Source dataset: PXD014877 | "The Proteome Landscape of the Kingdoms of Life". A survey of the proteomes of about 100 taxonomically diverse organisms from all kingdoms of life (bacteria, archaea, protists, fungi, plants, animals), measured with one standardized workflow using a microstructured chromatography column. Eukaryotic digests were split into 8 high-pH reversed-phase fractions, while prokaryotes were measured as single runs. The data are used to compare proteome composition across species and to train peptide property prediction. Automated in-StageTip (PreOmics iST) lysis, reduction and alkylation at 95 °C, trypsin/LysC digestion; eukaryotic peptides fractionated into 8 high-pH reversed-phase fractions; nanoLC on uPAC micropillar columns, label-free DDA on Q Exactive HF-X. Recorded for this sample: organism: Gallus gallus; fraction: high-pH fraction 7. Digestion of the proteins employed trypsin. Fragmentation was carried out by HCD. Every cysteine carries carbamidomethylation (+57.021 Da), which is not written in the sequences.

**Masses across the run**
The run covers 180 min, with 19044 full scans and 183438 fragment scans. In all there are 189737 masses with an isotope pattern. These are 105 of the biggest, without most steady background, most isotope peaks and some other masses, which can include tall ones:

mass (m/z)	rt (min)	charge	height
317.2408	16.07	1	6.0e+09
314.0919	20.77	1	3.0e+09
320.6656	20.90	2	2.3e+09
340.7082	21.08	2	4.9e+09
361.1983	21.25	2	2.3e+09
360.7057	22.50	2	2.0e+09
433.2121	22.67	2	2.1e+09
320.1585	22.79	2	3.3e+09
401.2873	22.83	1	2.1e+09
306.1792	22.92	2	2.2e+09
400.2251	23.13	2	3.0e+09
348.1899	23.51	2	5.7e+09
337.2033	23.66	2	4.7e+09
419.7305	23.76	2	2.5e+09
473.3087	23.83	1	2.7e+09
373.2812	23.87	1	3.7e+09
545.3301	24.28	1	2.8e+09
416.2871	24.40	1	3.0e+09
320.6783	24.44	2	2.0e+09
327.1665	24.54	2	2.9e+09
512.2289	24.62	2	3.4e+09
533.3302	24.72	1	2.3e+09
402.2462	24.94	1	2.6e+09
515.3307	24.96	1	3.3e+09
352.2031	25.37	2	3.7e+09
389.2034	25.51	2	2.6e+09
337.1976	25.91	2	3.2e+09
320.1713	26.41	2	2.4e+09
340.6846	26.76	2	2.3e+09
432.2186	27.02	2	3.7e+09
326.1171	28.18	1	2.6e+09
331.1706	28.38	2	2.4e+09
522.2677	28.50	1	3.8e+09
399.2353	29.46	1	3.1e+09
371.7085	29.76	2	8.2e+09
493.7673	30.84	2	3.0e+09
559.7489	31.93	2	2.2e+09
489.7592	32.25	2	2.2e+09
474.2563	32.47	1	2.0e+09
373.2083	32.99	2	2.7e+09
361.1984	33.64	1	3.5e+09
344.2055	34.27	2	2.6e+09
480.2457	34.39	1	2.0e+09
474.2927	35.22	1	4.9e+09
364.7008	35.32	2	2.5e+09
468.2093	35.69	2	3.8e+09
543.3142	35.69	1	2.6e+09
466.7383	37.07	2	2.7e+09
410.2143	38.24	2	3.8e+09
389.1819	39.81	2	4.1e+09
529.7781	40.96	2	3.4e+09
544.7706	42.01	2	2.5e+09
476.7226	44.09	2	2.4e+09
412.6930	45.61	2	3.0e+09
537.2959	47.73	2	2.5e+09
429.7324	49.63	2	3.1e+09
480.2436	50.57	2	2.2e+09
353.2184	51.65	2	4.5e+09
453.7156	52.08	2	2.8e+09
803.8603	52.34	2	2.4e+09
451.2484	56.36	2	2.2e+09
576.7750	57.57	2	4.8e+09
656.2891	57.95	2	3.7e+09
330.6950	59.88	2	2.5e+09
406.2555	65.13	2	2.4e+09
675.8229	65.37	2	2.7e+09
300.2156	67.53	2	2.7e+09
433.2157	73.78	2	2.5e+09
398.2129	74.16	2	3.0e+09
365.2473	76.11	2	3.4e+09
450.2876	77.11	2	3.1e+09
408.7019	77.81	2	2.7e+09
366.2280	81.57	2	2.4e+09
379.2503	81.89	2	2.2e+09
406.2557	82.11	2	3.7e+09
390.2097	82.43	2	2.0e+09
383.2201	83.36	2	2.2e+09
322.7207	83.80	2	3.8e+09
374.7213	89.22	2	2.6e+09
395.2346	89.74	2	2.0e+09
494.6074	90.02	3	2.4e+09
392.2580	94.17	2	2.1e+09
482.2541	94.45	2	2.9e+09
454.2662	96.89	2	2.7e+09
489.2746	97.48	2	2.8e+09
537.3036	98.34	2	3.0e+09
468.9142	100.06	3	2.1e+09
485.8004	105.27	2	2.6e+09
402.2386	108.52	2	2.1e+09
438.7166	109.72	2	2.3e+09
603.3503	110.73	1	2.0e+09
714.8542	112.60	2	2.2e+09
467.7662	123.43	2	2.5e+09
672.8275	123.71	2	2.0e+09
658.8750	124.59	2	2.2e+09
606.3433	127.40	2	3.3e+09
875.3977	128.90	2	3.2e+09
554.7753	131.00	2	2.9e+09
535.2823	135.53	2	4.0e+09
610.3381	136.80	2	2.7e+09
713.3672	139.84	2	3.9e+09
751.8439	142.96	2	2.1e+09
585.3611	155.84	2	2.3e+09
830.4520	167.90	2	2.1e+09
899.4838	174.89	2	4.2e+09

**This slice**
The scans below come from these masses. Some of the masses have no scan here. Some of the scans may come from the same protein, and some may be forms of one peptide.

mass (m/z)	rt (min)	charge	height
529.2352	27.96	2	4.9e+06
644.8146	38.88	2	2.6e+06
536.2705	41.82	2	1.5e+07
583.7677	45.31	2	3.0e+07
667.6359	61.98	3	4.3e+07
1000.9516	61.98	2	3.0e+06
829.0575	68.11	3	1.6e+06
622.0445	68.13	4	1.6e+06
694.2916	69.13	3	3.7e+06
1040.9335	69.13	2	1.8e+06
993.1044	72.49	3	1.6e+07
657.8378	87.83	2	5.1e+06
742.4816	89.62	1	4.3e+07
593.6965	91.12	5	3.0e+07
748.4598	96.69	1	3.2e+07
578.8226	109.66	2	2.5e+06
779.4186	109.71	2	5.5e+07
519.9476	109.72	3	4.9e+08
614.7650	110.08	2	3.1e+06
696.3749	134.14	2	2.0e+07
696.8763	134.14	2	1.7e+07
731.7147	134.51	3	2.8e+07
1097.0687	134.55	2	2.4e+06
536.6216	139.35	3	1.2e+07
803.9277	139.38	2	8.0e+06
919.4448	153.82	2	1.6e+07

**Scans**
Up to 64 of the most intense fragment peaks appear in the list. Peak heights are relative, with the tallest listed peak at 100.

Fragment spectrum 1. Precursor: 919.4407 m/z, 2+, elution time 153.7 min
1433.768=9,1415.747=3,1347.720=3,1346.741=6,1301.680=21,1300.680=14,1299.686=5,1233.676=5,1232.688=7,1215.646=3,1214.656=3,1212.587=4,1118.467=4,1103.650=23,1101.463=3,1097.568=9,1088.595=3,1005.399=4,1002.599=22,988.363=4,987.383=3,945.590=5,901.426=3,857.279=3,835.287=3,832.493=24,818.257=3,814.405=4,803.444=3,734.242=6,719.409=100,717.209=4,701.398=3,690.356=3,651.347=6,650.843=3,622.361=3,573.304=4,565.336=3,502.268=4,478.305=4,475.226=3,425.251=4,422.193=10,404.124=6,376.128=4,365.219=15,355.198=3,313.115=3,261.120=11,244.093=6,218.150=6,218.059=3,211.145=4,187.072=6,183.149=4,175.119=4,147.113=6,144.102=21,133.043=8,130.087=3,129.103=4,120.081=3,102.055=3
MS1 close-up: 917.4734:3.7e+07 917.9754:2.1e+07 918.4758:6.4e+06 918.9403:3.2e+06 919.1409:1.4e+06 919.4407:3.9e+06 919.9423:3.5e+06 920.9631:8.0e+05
Assigned peaks: y1 +K 147.113; y2 +A 218.150; y3 +F 365.219; y4 +I 478.305; y5 +S 565.336; y6 +G 622.361; y7 +P 719.409; y8 +L 832.493; y10 +GL 1002.599; y11 +T 1103.650; y12 +E 1232.688; y13 +N 1346.741; y14 +S 1433.768; b2 +DA 187.072; b3 +G 244.093; b4 +C 404.124; b7 +SNE 734.242; b8 +T 835.287; b10 +GL 1005.399; y1-H2O 129.103; y1-NH3 130.087; y7-H2O 701.398; y14-H2O 1415.747; b7-NH3 717.209; b8-NH3 818.257; b10-H2O 987.383; b10-NH3 988.363; b11-NH3 1101.463; a4 376.128; LP-CO internal 183.149; LP internal 211.145; GC internal 218.059; LPGS internal 355.198; PGSIF internal 502.268; PGSIFA internal 573.304; imm(E) 102.055; imm(F) 120.081; imm(C(cam)) 133.043
Candidate peptides:
1. DAGCSNETGLLPGSIFAK isolated at M+1 | high, 99%
Protein: CWC25 spliceosome associated protein homolog (CWC25, E1BYR4)

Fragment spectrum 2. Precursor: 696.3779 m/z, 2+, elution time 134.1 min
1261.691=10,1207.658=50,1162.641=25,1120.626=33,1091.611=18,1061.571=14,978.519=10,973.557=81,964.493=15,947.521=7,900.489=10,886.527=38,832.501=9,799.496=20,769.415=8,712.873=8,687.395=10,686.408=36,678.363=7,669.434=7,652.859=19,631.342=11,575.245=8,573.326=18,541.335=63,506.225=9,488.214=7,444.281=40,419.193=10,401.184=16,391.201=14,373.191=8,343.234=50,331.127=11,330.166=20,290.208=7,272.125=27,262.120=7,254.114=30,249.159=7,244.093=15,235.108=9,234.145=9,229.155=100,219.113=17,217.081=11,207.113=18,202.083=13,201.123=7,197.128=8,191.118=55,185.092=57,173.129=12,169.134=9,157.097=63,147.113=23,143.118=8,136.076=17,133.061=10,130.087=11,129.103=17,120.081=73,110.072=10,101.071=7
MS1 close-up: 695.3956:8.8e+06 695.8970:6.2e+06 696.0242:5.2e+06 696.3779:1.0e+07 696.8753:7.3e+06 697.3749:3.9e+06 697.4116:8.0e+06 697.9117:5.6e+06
Assigned peaks: y1 +K 147.113; y3 +PV 343.234; y4 +T 444.281; y5 +E 573.326; y6 +I 686.408; y7 +I 799.496; y8 +S 886.527; y9 +S 973.557; y10 +F 1120.626; y11 +S 1207.658; y12++ +P 652.859; b2 +SP 185.092; b3 +S 272.125; b4 +F 419.193; b5 +S 506.225; y1-H2O 129.103; y1-NH3 130.087; y2-NH3 229.155; b3-H2O 254.114; b4-H2O 401.184; b5-H2O 488.214; b6-H2O 575.245; a2 157.097; a4 391.201; PV-CO internal 169.134; SI-CO internal 173.129; PV internal 197.128; SI internal 201.123; SF-CO internal 207.113; SF internal 235.108; imm(F) 120.081
Candidate peptides:
1. SPSFSSIIETPVK | high, 99%
Protein: Trafficking protein particle complex subunit 12 (TRAPPC12, A0A8V0XFJ5)
Apparently also in the isolation window: AFNSELYSLNDYKPPISK/3 at m/z 696.02, with b2 219.113; y2 234.145; y5 541.335; y6 669.434; y8 947.521; y9 1061.571

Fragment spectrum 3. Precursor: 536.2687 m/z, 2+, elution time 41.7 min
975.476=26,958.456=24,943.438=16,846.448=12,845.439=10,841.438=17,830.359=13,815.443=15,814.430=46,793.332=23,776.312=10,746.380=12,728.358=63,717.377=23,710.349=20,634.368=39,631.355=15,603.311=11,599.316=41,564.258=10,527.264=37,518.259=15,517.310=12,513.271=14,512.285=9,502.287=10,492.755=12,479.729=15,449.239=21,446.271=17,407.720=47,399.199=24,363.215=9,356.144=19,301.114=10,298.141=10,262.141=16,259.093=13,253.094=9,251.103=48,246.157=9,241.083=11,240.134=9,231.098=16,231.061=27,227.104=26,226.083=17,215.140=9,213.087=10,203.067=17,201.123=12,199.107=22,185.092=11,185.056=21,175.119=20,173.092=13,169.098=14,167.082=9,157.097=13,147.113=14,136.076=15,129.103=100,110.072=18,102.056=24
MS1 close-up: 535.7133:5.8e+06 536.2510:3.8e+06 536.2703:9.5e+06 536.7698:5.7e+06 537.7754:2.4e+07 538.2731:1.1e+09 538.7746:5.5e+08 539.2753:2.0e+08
Assigned peaks: y1 +R 175.119; y2 +A 246.157; y5 +EDL 603.311; y7 +EL 845.439; b2 +EP 227.104; b3 +E 356.144; a1 102.056; a2 199.107; p-H2O++ 527.264
Candidate peptides:
1. EPELEDLAR | low, 50%
2. TLEESDHLK | very low, 5%
Protein: RANBP2-like and GRIP domain-containing protein 1 (RGPD1, P0DJD0, Homo sapiens) (or a close relative), if the peptide is right

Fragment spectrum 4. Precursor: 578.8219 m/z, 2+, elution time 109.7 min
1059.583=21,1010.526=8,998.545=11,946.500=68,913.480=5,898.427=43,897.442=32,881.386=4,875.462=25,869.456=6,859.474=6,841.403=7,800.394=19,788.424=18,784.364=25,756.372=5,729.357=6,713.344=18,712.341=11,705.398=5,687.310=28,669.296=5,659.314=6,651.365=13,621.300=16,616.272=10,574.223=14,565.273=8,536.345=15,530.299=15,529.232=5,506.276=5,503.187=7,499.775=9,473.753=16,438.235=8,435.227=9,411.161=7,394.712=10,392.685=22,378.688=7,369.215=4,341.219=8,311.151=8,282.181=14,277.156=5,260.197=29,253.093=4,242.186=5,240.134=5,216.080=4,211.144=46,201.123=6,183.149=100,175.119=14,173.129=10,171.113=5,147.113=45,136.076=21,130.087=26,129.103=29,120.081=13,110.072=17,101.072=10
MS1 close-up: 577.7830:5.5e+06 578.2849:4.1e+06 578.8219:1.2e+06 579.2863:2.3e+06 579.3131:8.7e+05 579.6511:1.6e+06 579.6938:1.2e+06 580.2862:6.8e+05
Assigned peaks: y1 +K 147.113; y2 +L 260.197; y4 +YI 536.345; y5 +D 651.365; y6 +H 788.424; y7 +S 875.462; y7++ 438.235; y8 +A 946.500; y8++ 473.753; y9 +L 1059.583; y9++ 530.299; b2 +PL 211.144; b3 +A 282.181; b4 +S 369.215; b5 +H 506.276; b6 +D 621.300; b6++ 311.151; b7 +Y 784.364; b7++ 392.685; b8 +I 897.442; b9 +L 1010.526; y1-H2O 129.103; y1-NH3 130.087; y2-H2O 242.186; a2 183.149; a4 341.219; a7 756.372; a8 869.456; HD internal 253.093; YI internal 277.156; ASHD internal 411.161; SHDY internal 503.187; imm(H) 110.072; imm(Y) 136.076
Candidate peptides:
1. PLASHDYILK | high, 99%
Protein: Endoplasmic reticulum-Golgi intermediate compartment protein (ERGIC1, A0A8V0Y0C2)

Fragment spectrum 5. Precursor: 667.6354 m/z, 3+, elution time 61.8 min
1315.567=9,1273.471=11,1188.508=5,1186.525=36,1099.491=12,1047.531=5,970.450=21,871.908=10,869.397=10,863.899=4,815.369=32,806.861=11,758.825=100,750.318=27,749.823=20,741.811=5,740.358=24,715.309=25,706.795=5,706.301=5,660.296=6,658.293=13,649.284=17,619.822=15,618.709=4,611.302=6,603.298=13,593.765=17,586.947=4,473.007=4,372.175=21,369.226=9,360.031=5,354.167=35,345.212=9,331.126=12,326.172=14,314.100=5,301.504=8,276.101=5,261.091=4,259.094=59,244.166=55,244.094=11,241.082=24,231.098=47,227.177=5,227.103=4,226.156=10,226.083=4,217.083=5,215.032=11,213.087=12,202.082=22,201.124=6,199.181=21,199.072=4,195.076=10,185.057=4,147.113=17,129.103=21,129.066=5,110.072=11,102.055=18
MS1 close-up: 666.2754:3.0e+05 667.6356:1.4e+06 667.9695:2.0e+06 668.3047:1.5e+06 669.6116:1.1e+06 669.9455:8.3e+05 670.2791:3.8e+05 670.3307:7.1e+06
Assigned peaks: y1 +K 147.113; y2 +P 244.166; y3 +T 345.212; y5 +EE 603.298; y6 +H 740.358; y7 +E 869.397; y8 +T 970.450; y9 +E 1099.491; y10 +S 1186.525; y10++ 593.765; y11 +E 1315.567; y11++ 658.293; y12++ +N 715.309; y13++ +S 758.825; y15++ +LL 871.908; b2 +EE 259.094; b3 +L 372.175; y1-H2O 129.103; y2-H2O 226.156; y11-H2O++ 649.284; y12-H2O++ 706.301; y12-NH3++ 706.795; y13-H2O++ 749.823; y13-NH3++ 750.318; y14-NH3++ 806.861; b2-H2O 241.082; b3-H2O 354.167; a1 102.055; a2 231.098; ES-H2O internal 199.072; LL-CO internal 199.181; LS internal 201.124; SN internal 202.082; ES internal 217.083; NE-H2O internal 226.083; LL internal 227.177; NE internal 244.094; SNE internal 331.126; imm(H) 110.072
Candidate peptides:
1. EELLSNESETEHEETPK | high, 99%
Protein: Trafficking protein particle complex subunit 12 (TRAPPC12, A0A8V0XFJ5)

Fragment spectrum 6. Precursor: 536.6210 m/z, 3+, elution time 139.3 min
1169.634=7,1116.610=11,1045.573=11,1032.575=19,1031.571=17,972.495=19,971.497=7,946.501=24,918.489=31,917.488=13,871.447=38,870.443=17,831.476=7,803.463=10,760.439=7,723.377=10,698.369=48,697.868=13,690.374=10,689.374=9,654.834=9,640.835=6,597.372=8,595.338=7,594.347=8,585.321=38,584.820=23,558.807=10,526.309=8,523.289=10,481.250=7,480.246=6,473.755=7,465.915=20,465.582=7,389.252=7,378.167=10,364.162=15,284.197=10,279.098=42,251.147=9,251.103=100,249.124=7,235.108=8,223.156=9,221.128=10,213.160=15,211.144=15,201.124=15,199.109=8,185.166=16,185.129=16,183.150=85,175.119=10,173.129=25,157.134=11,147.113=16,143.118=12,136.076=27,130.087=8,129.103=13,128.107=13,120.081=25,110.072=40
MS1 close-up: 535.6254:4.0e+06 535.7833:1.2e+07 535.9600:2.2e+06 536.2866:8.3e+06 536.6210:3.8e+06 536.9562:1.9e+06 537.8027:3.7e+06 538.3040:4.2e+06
Assigned peaks: y1 +K 147.113; y5 597.372; y6 +Y 760.439; y7 +A 831.476; y8 +D 946.501; y8++ 473.755; y9 +V 1045.573; y9++ 523.289; y10 +A 1116.610; y10++ 558.807; b2 +DY 279.098; b3 +V 378.167; y1-H2O 129.103; y1-NH3 130.087; a2 251.103; VLA internal 284.197; imm(H) 110.072; imm(Y) 136.076
Candidate peptides:
1. DYVLAVDAYHTVIK isolated at M+1 | high, 99%
Protein: Trafficking protein particle complex subunit 12 (TRAPPC12, A0A8V0XFJ5)

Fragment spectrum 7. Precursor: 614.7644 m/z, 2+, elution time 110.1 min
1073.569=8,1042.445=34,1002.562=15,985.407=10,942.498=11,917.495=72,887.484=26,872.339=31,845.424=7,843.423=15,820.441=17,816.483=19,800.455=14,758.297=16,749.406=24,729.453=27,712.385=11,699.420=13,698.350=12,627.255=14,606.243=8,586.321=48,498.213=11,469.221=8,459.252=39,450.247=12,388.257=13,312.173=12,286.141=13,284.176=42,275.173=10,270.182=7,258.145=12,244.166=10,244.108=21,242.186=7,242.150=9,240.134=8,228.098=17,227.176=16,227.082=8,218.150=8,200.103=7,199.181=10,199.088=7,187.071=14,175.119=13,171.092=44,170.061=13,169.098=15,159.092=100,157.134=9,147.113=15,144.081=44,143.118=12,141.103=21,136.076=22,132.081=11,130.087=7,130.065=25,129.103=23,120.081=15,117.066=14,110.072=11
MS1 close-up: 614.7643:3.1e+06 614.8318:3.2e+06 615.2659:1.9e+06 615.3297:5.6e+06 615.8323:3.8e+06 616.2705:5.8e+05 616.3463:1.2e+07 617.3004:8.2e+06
Assigned peaks: y1 +R 175.119; y3 +YC 498.213; y4 +E 627.255; y5 +M 758.297; y6 +N 872.339; y8 +GL 1042.445; b2 +WG 244.108; imm(Y) 136.076; imm(W) 159.092
Candidate peptides:
1. WGLNMEYCR | high, 99%
Protein: THAP domain containing 12 (THAP12, A0A8V0X560)

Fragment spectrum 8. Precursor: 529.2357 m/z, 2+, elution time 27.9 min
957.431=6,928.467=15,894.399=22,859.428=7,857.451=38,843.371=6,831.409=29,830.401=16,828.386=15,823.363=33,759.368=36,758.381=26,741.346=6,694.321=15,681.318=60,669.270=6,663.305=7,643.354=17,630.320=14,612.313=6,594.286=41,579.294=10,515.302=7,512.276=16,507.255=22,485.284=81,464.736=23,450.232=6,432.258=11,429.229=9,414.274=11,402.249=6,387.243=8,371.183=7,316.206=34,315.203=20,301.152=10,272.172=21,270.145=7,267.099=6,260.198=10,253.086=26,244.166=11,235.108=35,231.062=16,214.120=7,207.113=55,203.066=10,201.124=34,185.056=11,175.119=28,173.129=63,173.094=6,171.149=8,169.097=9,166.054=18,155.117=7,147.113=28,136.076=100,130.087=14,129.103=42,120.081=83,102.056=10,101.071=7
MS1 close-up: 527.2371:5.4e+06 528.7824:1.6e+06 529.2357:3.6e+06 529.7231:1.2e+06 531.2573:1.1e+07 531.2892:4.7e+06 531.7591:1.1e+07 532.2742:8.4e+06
Assigned peaks: y1 +R 175.119; y4 +GTV 432.258; y5 +M(ox) 579.294; y6 +D 694.321; y7 +E 823.363; y8 +A 894.399; b2 +YA 235.108; y6-CH4SO 630.320; y7-CH4SO 759.368; y8-CH4SO 830.401; a2 207.113; imm(E) 102.056; imm(Y) 136.076
Candidate peptides:
1. YAEDM(ox)GTVR | fairly high, 95%
Protein: CWC25 spliceosome associated protein homolog (CWC25, E1BYR4)

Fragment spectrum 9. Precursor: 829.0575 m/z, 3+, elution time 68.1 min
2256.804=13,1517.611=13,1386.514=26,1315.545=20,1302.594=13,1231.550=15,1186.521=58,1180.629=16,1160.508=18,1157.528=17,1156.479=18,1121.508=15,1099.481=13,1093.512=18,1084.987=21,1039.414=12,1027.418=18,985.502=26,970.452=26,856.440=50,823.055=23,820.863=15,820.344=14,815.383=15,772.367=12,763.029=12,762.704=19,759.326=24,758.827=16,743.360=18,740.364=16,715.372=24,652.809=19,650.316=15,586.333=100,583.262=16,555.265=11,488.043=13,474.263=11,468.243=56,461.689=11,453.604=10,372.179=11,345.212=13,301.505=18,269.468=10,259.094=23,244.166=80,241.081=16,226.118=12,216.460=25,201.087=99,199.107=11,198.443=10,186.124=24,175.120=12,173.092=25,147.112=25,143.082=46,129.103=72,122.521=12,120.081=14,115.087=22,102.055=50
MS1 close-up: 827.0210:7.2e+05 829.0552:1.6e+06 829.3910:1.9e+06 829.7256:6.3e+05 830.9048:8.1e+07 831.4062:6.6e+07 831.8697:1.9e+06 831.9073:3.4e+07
Against scan 5, the neutral mass is about 484.27 Da heavier. Shared peaks include that scan's y2, y3, y6, y8, y9, y10, y11 and y13++. Moved by the same mass: scan 5's b2 to 743.360 (b7 here), b3 to 856.440 (b8 here).
Assigned peaks: y1 +K 147.112; y2 +P 244.166; y3 +T 345.212; y4 +E 474.263; y6 +HE 740.364; y8 +TE 970.452; y9 +E 1099.481; y10 +S 1186.521; y11 +E 1315.545; y13++ +SN 758.827; y19++ 1093.512; b2 +AE 201.087; b7 743.360; b7++ 372.179; b8 +L 856.440; b12++ 650.316; b20++ 1121.508; y1-H2O 129.103; y19-NH3++ 1084.987; b5-NH3 468.243; a2 173.092; p-H2O+++ 823.055; GK internal 186.124; TP internal 199.107; EE-H2O internal 241.081; EE internal 259.094; imm(E) 102.055; y13++ isotope 759.326
Candidate peptides:
1. AEVGKEELLSNESETEHEETPK | high, 99%
Protein: Trafficking protein particle complex subunit 12 (TRAPPC12, A0A8V0XFJ5)

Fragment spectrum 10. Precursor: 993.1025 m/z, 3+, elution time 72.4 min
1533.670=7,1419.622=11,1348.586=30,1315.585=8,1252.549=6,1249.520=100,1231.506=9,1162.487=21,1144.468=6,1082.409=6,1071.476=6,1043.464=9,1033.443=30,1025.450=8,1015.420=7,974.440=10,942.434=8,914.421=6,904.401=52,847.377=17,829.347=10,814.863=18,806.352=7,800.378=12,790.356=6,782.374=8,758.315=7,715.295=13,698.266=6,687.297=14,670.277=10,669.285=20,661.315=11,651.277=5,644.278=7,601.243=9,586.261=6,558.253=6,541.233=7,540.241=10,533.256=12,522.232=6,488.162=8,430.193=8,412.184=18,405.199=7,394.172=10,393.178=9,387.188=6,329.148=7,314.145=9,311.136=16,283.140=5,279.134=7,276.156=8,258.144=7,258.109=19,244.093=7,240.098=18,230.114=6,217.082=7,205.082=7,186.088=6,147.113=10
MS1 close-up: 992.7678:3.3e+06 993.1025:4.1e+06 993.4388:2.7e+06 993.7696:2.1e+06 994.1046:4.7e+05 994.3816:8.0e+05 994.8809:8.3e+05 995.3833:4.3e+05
Assigned peaks: y1 +K 147.113; y2 +E 276.156; y3 +E 405.199; y4 +Q 533.256; y5 +Q 661.315; y6 +E 790.356; y7 +G 847.377; y8 +G 904.401; y9 +E 1033.443; y10 +E 1162.487; y11 +S 1249.520; y12 +V 1348.586; y13 +A 1419.622; y14 +N 1533.670; b2 +EQ 258.109; b3 +A 329.148; b4 +T 430.193; b5 +Q 558.253; b6 +E 687.297; b7 +L 800.378; b8 +N 914.421; b9 +E 1043.464; b12 +SNA 1315.585; y2-H2O 258.144; y3-H2O 387.188; y10-H2O 1144.468; y11-H2O 1231.506; b2-H2O 240.098; b3-H2O 311.136; b4-H2O 412.184; b5-H2O 540.241; b6-H2O 669.285; b7-H2O 782.374; b9-H2O 1025.450; a2 230.114; NA internal 186.088; ES internal 217.082; NE internal 244.093; NAQ internal 314.145
Candidate peptides:
1. EQATQELNESNAQNAVSEEGGEQQEEK isolated at M+1 | high, 99%
Protein: THAP domain containing 12 (THAP12, A0A8V0X560)

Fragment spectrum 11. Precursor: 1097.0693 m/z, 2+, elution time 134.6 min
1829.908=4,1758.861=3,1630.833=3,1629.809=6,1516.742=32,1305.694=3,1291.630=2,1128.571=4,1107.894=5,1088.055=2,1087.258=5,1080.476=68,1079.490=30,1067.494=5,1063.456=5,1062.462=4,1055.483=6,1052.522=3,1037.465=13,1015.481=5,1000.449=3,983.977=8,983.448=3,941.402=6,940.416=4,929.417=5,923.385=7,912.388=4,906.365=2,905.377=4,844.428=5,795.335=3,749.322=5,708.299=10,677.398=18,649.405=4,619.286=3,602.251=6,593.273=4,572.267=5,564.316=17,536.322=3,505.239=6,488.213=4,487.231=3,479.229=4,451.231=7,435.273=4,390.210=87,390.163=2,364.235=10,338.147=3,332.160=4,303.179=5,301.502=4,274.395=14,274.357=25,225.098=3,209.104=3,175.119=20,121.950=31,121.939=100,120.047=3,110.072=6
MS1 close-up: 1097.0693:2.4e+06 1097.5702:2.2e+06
Assigned peaks: y1 +R 175.119; y7 844.428; y9 +GN 1015.481; y10 +L 1128.571; y11 +Y 1291.630; y13 +PQ 1516.742; y14 +L 1629.809; y15 +E 1758.861; y16 +A 1829.908; y17++ +H 983.977; b3 +ILH 364.235; b4 +A 435.273; b5 +E 564.316; b6 +L 677.398; a5 536.322; a6 649.405; p-H2O++ 1088.055; HAE internal 338.147; LHAE internal 451.231; imm(H) 110.072
Candidate peptides:
1. ILHAELPQYLGNPQESLDR | high, 99%
Protein: Trafficking protein particle complex subunit 12 (TRAPPC12, A0A8V0XFJ5)

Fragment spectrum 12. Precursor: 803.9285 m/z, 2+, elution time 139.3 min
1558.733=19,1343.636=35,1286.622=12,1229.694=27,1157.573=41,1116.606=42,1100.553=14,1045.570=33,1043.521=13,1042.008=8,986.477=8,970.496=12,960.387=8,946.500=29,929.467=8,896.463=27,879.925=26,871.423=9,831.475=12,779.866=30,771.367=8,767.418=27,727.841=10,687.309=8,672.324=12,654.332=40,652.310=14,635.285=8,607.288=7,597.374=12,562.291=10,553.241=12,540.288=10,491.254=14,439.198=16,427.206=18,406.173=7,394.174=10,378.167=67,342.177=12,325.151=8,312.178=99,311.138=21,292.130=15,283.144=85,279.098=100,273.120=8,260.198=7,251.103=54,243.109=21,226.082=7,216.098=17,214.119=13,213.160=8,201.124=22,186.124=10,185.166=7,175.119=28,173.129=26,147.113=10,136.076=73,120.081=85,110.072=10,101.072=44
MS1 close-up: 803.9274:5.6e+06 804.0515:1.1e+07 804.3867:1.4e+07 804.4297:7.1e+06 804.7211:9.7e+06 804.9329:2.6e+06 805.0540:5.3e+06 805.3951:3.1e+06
Assigned peaks: y1 +K 147.113; y2 +I 260.198; y5 +HTV 597.374; y7 +AY 831.475; y8 +D 946.500; y9 +V 1045.570; y10 +A 1116.606; y11 +L 1229.694; b2 +DY 279.098; b3 +V 378.167; b4 +L 491.254; b5 +A 562.291; y8-NH3 929.467; a2 251.103; imm(H) 110.072; imm(Y) 136.076
Candidate peptides:
1. DYVLAVDAYHTVIK | high, 99%
Protein: Trafficking protein particle complex subunit 12 (TRAPPC12, A0A8V0XFJ5)
Apparently also in the isolation window: FYQNVSISQGEGGFEINLDHR/3 at m/z 804.05, with y1 175.119; b2 311.138; y2 312.178; y3 427.206; b3 439.198; y4 540.288; b4 553.241; b5 652.310; y5 654.332; y6 767.418; y7 896.463; y9 1100.553; y10 1157.573; y11 1286.622; y12 1343.636; y14 1558.733

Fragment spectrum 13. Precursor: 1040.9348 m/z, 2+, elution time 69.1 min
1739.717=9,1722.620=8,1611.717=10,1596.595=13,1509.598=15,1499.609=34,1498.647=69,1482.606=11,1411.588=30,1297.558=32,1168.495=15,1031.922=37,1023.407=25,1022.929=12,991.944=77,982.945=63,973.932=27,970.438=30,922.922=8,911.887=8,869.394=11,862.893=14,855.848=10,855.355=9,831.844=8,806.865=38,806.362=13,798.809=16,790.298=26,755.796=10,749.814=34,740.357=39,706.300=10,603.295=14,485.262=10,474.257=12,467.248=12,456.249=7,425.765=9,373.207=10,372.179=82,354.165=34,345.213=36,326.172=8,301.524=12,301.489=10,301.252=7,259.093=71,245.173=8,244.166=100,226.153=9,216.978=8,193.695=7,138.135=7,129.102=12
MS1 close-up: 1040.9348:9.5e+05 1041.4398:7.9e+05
Relative to scan 5, this peptide measures about 79.97 Da heavier. Recurring here: that scan's b2, b3, y2, y3, y5, y6, y7 and y8. Shifted by that mass, divided by the ion's charge: scan 5's y13++ to 798.809, y15++ to 911.887.
Assigned peaks: y2 +PK 244.166; y3 +T 345.213; y4 +E 474.257; y5 +E 603.295; y6 +H 740.357; y7 +E 869.394; y8 +T 970.438; y12 1509.598; y13 +S 1596.595; y13++ 798.809; y14++ +L 855.355; y15++ +L 911.887; b2 +EE 259.093; b3 +L 372.179; b4 +L 485.262; y1-H2O 129.102; y2-H2O 226.153; y4-H2O 456.249; y10-H3PO4 1168.495; y11-H3PO4 1297.558; y12-H3PO4 1411.588; y12-H3PO4++ 706.300; y13-H3PO4 1498.647; y13-H3PO4++ 749.814; y13-NH3++ 790.298; y14-H3PO4 1611.717; y14-H3PO4++ 806.362; y15-H3PO4++ 862.893; b3-H2O 354.165; b4-H2O 467.248; b15-H3PO4 1739.717; p-H3PO4++ 991.944; p-H2O++ 1031.922
Candidate peptides:
1. EELLSNES(ph)ETEHEETPK | fairly high, 95%
Protein: Trafficking protein particle complex subunit 12 (TRAPPC12, A0A8V0XFJ5)

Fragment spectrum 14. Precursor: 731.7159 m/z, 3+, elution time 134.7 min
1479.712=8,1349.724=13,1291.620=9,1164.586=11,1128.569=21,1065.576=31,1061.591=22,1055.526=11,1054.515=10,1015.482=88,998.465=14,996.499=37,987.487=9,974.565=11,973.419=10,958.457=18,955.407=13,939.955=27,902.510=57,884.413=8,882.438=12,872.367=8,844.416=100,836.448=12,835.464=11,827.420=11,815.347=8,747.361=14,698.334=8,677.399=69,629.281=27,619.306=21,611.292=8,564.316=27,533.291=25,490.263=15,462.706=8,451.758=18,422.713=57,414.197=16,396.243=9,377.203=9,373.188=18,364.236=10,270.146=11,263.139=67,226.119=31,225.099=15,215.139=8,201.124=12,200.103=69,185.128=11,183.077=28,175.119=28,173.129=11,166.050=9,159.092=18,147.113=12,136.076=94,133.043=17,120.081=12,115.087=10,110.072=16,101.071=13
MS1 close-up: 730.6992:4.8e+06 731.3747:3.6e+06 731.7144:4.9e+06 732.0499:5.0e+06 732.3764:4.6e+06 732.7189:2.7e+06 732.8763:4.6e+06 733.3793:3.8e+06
The same neutral mass as scan 11, at another charge and at about the same time. Shared peaks include that scan's b3, b5, b6, y1, y7, y9, y10 and y11.
Assigned peaks: y1 +R 175.119; y4 +SLD 490.263; y5 +E 619.306; y6 +Q 747.361; y7 +P 844.416; y7++ 422.713; y8 +N 958.457; y9 +G 1015.482; y10 +L 1128.569; y11 +Y 1291.620; b3 +ILH 364.236; b5 +AE 564.316; b6 +L 677.399; b8 +PQ 902.510; b8++ 451.758; b9 +Y 1065.576; b9++ 533.291; b12 +LGN 1349.724; y7-NH3++ 414.197; SL-CO internal 173.129; SL internal 201.124; PQ internal 226.119; imm(Q) 101.071; imm(H) 110.072; imm(Y) 136.076
Candidate peptides:
1. ILHAELPQYLGNPQESLDR | high, 99%
Protein: Trafficking protein particle complex subunit 12 (TRAPPC12, A0A8V0XFJ5)

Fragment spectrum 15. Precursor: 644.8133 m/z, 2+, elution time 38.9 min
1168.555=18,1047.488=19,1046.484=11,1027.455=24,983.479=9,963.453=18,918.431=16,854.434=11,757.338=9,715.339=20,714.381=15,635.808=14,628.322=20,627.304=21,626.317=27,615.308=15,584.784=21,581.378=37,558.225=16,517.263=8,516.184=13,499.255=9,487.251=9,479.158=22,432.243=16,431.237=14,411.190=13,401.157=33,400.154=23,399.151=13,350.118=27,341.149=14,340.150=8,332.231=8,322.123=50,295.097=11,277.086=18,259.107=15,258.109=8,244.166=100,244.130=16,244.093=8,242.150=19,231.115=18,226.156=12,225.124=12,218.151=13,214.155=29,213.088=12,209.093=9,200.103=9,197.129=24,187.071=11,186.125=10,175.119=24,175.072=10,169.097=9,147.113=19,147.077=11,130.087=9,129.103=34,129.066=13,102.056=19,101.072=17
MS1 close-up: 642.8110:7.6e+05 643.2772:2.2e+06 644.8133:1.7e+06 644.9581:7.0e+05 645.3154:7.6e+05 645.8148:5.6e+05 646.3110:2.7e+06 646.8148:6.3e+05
Assigned peaks: y1 +K 147.113; y2 +P 244.166; y4 +QD 487.251; y5 +Q 615.308; y6 +V 714.381; y8 +GM(ox) 918.431; y9 +E 1047.488; b2 +QL 242.150; y1-H2O 129.103; y1-NH3 130.087; y2-H2O 226.156; y8-CH4SO 854.434; y9-CH4SO 983.479; b2-NH3 225.124; b4-NH3 411.190; b5-NH3 558.225; b9-H2O 1027.455; a1 101.072; a2 214.155; p-H2O++ 635.808; QDP internal 341.149; imm(E) 102.056
Candidate peptides:
1. QLEGM(ox)VQQDPK | high, 99%
Protein: Trafficking protein particle complex subunit 12 (TRAPPC12, A0A8V0XFJ5)

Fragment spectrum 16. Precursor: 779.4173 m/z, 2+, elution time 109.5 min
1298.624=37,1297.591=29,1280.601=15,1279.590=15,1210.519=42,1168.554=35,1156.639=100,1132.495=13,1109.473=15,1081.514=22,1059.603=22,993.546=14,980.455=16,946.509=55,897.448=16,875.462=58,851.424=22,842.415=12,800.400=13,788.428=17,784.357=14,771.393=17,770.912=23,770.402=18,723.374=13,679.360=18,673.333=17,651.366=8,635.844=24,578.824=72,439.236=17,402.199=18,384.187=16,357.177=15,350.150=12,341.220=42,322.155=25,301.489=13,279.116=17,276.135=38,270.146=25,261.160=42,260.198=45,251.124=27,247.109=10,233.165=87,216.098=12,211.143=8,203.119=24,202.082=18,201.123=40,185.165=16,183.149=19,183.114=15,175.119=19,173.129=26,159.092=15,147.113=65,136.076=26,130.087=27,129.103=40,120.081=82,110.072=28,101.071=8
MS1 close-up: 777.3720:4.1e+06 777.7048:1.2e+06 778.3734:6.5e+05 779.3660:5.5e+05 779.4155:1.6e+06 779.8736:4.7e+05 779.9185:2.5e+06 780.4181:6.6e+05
Against scan 4, the neutral mass is about 401.19 Da heavier. Recurring here: scan 4's y1, y2, y5, y6, y7 and y8. Moved by the same mass: scan 4's b4 to 770.402 (b8 here).
Assigned peaks: y1 +K 147.113; y2 +L 260.198; y5 +DYI 651.366; y6 +H 788.428; y7 +S 875.462; y8 +A 946.509; y10 +PL 1156.639; y10++ 578.824; y11++ +N 635.844; y12++ +S 679.360; b2 +LS 201.123; b4 +SN 402.199; b8 770.402; y1-H2O 129.103; y1-NH3 130.087; b2-H2O 183.114; b3-H2O 270.146; b4-H2O 384.187; a2 173.129; p-NH3++ 770.912; PL-CO internal 183.149; SN internal 202.082; PL internal 211.143; imm(H) 110.072; imm(Y) 136.076
Candidate peptides:
1. LSSNPLASHDYILK | high, 99%
Protein: Endoplasmic reticulum-Golgi intermediate compartment protein (ERGIC1, A0A8V0Y0C2)

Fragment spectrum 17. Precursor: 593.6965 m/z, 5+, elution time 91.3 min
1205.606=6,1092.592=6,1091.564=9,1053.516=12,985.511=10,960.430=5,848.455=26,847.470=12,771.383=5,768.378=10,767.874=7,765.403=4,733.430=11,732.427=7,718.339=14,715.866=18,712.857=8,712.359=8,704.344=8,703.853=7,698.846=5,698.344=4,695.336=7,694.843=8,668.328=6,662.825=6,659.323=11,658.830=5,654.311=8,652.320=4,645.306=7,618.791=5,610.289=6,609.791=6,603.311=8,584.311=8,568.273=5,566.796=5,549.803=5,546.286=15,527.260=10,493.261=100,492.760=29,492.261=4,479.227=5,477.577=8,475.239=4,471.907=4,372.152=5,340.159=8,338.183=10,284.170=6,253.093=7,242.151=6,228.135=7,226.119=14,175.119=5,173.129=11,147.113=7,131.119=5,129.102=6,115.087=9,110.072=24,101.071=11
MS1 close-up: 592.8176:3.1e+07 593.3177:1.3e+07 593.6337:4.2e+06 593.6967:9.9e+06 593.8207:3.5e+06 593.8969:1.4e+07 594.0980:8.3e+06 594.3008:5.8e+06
Assigned peaks: y1 +K 147.113; y2 +H 284.170; y9 1091.564; y9++ 546.286; y10 +N 1205.606; y10++ 603.311; y12++ +PQ 715.866; y12+++ 477.577; b6 652.320; b13++ 668.328; b14++ +A 703.853; b15++ +Q 767.874; y1-H2O 129.102; y11-NH3++ 658.830; y13-NH3++ 771.383; b13-H2O++ 659.323; b14-H2O++ 694.843; b14-NH3++ 695.336; PQN internal 340.159; imm(Q) 101.071; imm(H) 110.072; b15++ isotope 768.378
Candidate peptides:
1. VPGNFHVSTHSATAQPQNPDMTHIIHK | fairly high, 90%
Protein: Endoplasmic reticulum-Golgi intermediate compartment protein (ERGIC1, A0A8V0Y0C2)

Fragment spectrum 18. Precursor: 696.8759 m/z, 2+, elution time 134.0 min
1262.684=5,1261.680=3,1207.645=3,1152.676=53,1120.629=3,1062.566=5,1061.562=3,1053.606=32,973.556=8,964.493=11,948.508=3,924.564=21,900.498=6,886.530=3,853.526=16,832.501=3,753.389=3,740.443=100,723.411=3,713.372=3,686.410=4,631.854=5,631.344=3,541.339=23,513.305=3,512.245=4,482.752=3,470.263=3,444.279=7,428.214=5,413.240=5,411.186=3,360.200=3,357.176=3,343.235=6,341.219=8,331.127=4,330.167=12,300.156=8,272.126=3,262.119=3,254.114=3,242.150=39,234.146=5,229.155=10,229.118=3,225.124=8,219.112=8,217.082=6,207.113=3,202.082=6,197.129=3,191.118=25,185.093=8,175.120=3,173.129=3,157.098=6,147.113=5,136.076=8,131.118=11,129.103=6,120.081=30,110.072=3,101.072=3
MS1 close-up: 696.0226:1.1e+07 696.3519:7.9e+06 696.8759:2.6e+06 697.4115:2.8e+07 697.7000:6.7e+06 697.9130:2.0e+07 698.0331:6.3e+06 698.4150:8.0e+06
Assigned peaks: y1 +K 147.113; y3 +PV 343.235; y4 +T 444.279; y6 +IE 686.410; y8 +SI 886.530; y9 +S 973.556; y10 +F 1120.629; b2 +SP 185.093; b3 +S 272.126; y1-H2O 129.103; y2-NH3 229.155; b3-H2O 254.114; a2 157.098; imm(F) 120.081
Candidate peptides:
1. SPSFSSIIETPVK isolated at M+1 | fairly high, 95%
Protein: Trafficking protein particle complex subunit 12 (TRAPPC12, A0A8V0XFJ5)

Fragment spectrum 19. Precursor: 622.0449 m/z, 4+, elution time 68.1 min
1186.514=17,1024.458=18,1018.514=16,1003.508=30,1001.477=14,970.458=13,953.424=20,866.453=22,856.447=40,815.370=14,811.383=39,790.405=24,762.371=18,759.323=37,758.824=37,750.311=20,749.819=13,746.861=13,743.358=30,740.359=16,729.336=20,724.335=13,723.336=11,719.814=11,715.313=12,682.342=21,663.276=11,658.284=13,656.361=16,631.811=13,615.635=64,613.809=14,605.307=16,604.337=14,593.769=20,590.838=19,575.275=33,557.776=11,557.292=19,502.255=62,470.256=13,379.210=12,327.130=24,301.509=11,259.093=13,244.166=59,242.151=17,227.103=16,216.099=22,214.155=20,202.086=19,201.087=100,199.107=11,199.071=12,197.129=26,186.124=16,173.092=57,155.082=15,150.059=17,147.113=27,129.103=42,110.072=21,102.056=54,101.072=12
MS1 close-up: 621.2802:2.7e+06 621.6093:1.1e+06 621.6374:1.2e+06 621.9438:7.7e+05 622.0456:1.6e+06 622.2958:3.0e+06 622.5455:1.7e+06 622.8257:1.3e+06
Same neutral mass as scan 9, at another charge and at about the same time. The peaks in common include that scan's b7, b8, y1, y2, y6, y8, y10 and y13++.
Assigned peaks: y1 +K 147.113; y2 +P 244.166; y6 740.359; y8 +TE 970.458; y10 +SE 1186.514; y10++ 593.769; y11++ +E 658.284; y12++ +N 715.313; y13++ +S 758.824; y14++ +L 815.370; y19+++ 729.336; y20+++ +V 762.371; b2 +AE 201.087; b7 743.358; b8 +L 856.447; y1-H2O 129.103; y6-NH3 723.336; y8-NH3 953.424; y13-H2O++ 749.819; y13-NH3++ 750.311; a2 173.092; imm(E) 102.056; imm(H) 110.072; y13++ isotope 759.323
Candidate peptides:
1. AEVGKEELLSNESETEHEETPK | high, 99%
Protein: Trafficking protein particle complex subunit 12 (TRAPPC12, A0A8V0XFJ5)

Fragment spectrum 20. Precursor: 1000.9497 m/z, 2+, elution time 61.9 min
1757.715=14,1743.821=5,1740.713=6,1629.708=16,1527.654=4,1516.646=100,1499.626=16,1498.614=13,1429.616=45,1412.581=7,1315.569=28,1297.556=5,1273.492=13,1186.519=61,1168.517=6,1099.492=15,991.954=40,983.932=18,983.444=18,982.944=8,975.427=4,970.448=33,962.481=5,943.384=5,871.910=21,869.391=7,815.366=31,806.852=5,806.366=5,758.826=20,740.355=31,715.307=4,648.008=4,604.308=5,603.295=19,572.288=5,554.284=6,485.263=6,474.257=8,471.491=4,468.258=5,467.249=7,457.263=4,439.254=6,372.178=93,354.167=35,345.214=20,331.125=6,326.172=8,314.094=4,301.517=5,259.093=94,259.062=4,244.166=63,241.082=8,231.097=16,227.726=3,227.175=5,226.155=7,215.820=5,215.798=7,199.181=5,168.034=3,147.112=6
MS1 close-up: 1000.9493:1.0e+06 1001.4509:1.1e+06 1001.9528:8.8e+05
The same neutral mass as scan 5, at another charge and at about the same time. Shared peaks include that scan's y7, y8, y9, y10, y11, y12++, y13++ and y15++.
Assigned peaks: y1 +K 147.112; y2 +P 244.166; y3 +T 345.214; y4 +E 474.257; y5 +E 603.295; y6 +H 740.355; y7 +E 869.391; y8 +T 970.448; y9 +E 1099.492; y10 +S 1186.519; y11 +E 1315.569; y12 +N 1429.616; y12++ 715.307; y13 +S 1516.646; y13++ 758.826; y14 +L 1629.708; y15++ +L 871.910; b2 +EE 259.093; b3 +L 372.178; b4 +L 485.263; b5 +S 572.288; b7 +NE 815.366; b13 1527.654; b15 +ET 1757.715; y2-H2O 226.155; y10-H2O 1168.517; y11-H2O 1297.556; y12-NH3 1412.581; y13-H2O 1498.614; y13-NH3 1499.626; y14-H2O++ 806.366; y14-NH3++ 806.852; b2-H2O 241.082; b3-H2O 354.167; b4-H2O 467.249; b5-H2O 554.284; b15-NH3 1740.713; a2 231.097; a4 457.263; p-H2O++ 991.954; LL-CO internal 199.181; LL internal 227.175; SNE internal 331.125
Candidate peptides:
1. EELLSNESETEHEETPK | high, 99%
Protein: Trafficking protein particle complex subunit 12 (TRAPPC12, A0A8V0XFJ5)

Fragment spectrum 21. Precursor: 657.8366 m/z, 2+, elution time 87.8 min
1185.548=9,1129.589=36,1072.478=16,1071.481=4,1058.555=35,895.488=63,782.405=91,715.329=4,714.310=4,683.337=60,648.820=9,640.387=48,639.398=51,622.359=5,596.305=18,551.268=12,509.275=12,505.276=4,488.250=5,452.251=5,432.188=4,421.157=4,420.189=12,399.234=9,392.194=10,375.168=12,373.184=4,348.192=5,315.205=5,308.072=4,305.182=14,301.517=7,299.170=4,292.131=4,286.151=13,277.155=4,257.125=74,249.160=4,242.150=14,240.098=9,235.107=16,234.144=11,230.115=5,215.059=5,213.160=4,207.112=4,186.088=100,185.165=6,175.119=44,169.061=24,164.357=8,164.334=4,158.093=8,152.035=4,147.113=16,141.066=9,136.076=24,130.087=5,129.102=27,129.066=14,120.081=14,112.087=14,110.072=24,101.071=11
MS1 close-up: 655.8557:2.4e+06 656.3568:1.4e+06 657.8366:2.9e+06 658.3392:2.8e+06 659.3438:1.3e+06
Assigned peaks: y1 +K 147.113; y2 +S 234.144; y3 +A 305.182; y4 +F 452.251; y5 +G 509.275; y6 +S 596.305; y7 +S 683.337; y8 +V 782.405; y9 +I 895.488; y10 +Y 1058.555; y11 +A 1129.589; b2 +GQ 186.088; b3 +A 257.125; b4 +Y 420.189; y1-H2O 129.102; y1-NH3 130.087; b2-NH3 169.061; b3-NH3 240.098; a2 158.093; a4 392.194; IV-CO internal 185.165; AY-CO internal 207.112; IV internal 213.160; AY internal 235.107; YI-CO internal 249.160; YI internal 277.155; SGF internal 292.131; AYI internal 348.192; imm(Q) 101.071; imm(F) 120.081; imm(Y) 136.076
Candidate peptides:
1. GQAYIVSSGFASK | high, 99%
Protein: THAP domain containing 12 (THAP12, A0A8V0X560)

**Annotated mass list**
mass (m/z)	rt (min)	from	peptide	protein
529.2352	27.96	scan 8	YAEDM(ox)GTVR	CWC25
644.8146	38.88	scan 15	QLEGM(ox)VQQDPK	TRAPPC12
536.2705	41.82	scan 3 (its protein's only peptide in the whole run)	EPELEDLAR (uncertain)	RGPD1 (or a close relative), if the peptide is right (rests on one peptide)
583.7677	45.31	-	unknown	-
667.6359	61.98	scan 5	EELLSNESETEHEETPK	TRAPPC12
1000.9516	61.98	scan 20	EELLSNESETEHEETPK	TRAPPC12
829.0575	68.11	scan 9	AEVGKEELLSNESETEHEETPK	TRAPPC12
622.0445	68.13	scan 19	AEVGKEELLSNESETEHEETPK	TRAPPC12
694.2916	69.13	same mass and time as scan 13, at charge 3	EELLSNES(ph)ETEHEETPK	TRAPPC12
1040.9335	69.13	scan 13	EELLSNES(ph)ETEHEETPK	TRAPPC12
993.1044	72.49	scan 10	EQATQELNESNAQNAVSEEGGEQQEEK isolated at M+1	THAP12
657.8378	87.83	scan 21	GQAYIVSSGFASK	THAP12
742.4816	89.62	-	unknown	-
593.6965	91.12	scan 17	VPGNFHVSTHSATAQPQNPDMTHIIHK	ERGIC1
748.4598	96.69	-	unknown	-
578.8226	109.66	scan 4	PLASHDYILK	ERGIC1
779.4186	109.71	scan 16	LSSNPLASHDYILK	ERGIC1
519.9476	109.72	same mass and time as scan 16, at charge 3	LSSNPLASHDYILK	ERGIC1
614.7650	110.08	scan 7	WGLNMEYCR	THAP12
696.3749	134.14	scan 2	SPSFSSIIETPVK	TRAPPC12
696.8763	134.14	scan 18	SPSFSSIIETPVK isolated at M+1	TRAPPC12
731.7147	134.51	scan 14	ILHAELPQYLGNPQESLDR	TRAPPC12
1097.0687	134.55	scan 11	ILHAELPQYLGNPQESLDR	TRAPPC12
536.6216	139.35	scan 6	DYVLAVDAYHTVIK isolated at M+1	TRAPPC12
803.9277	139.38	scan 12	DYVLAVDAYHTVIK	TRAPPC12
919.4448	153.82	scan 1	DAGCSNETGLLPGSIFAK isolated at M+1	CWC25

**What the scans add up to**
- Scans 1 and 8: 2 peptides of CWC25 spliceosome associated protein homolog (CWC25, E1BYR4). These scans cover residues 56-64 and 104-121 of its 416 residues.
- Scans 2, 5, 6, 9, 11, 12, 13, 14, 15, 18, 19 and 20: 6 peptides of Trafficking protein particle complex subunit 12 (TRAPPC12, A0A8V0XFJ5). These scans cover residues 114-135, 231-243, 542-560, 620-633 and 736-746 of its 795 residues.
- Scans 4, 16 and 17: 3 peptides of Endoplasmic reticulum-Golgi intermediate compartment protein (ERGIC1, A0A8V0Y0C2). These scans cover residues 126-152 and 185-198 of its 298 residues.
- Scans 7, 10 and 21: 3 peptides of THAP domain containing 12 (THAP12, A0A8V0X560). These scans cover residues 249-275 and 442-463 of its 892 residues.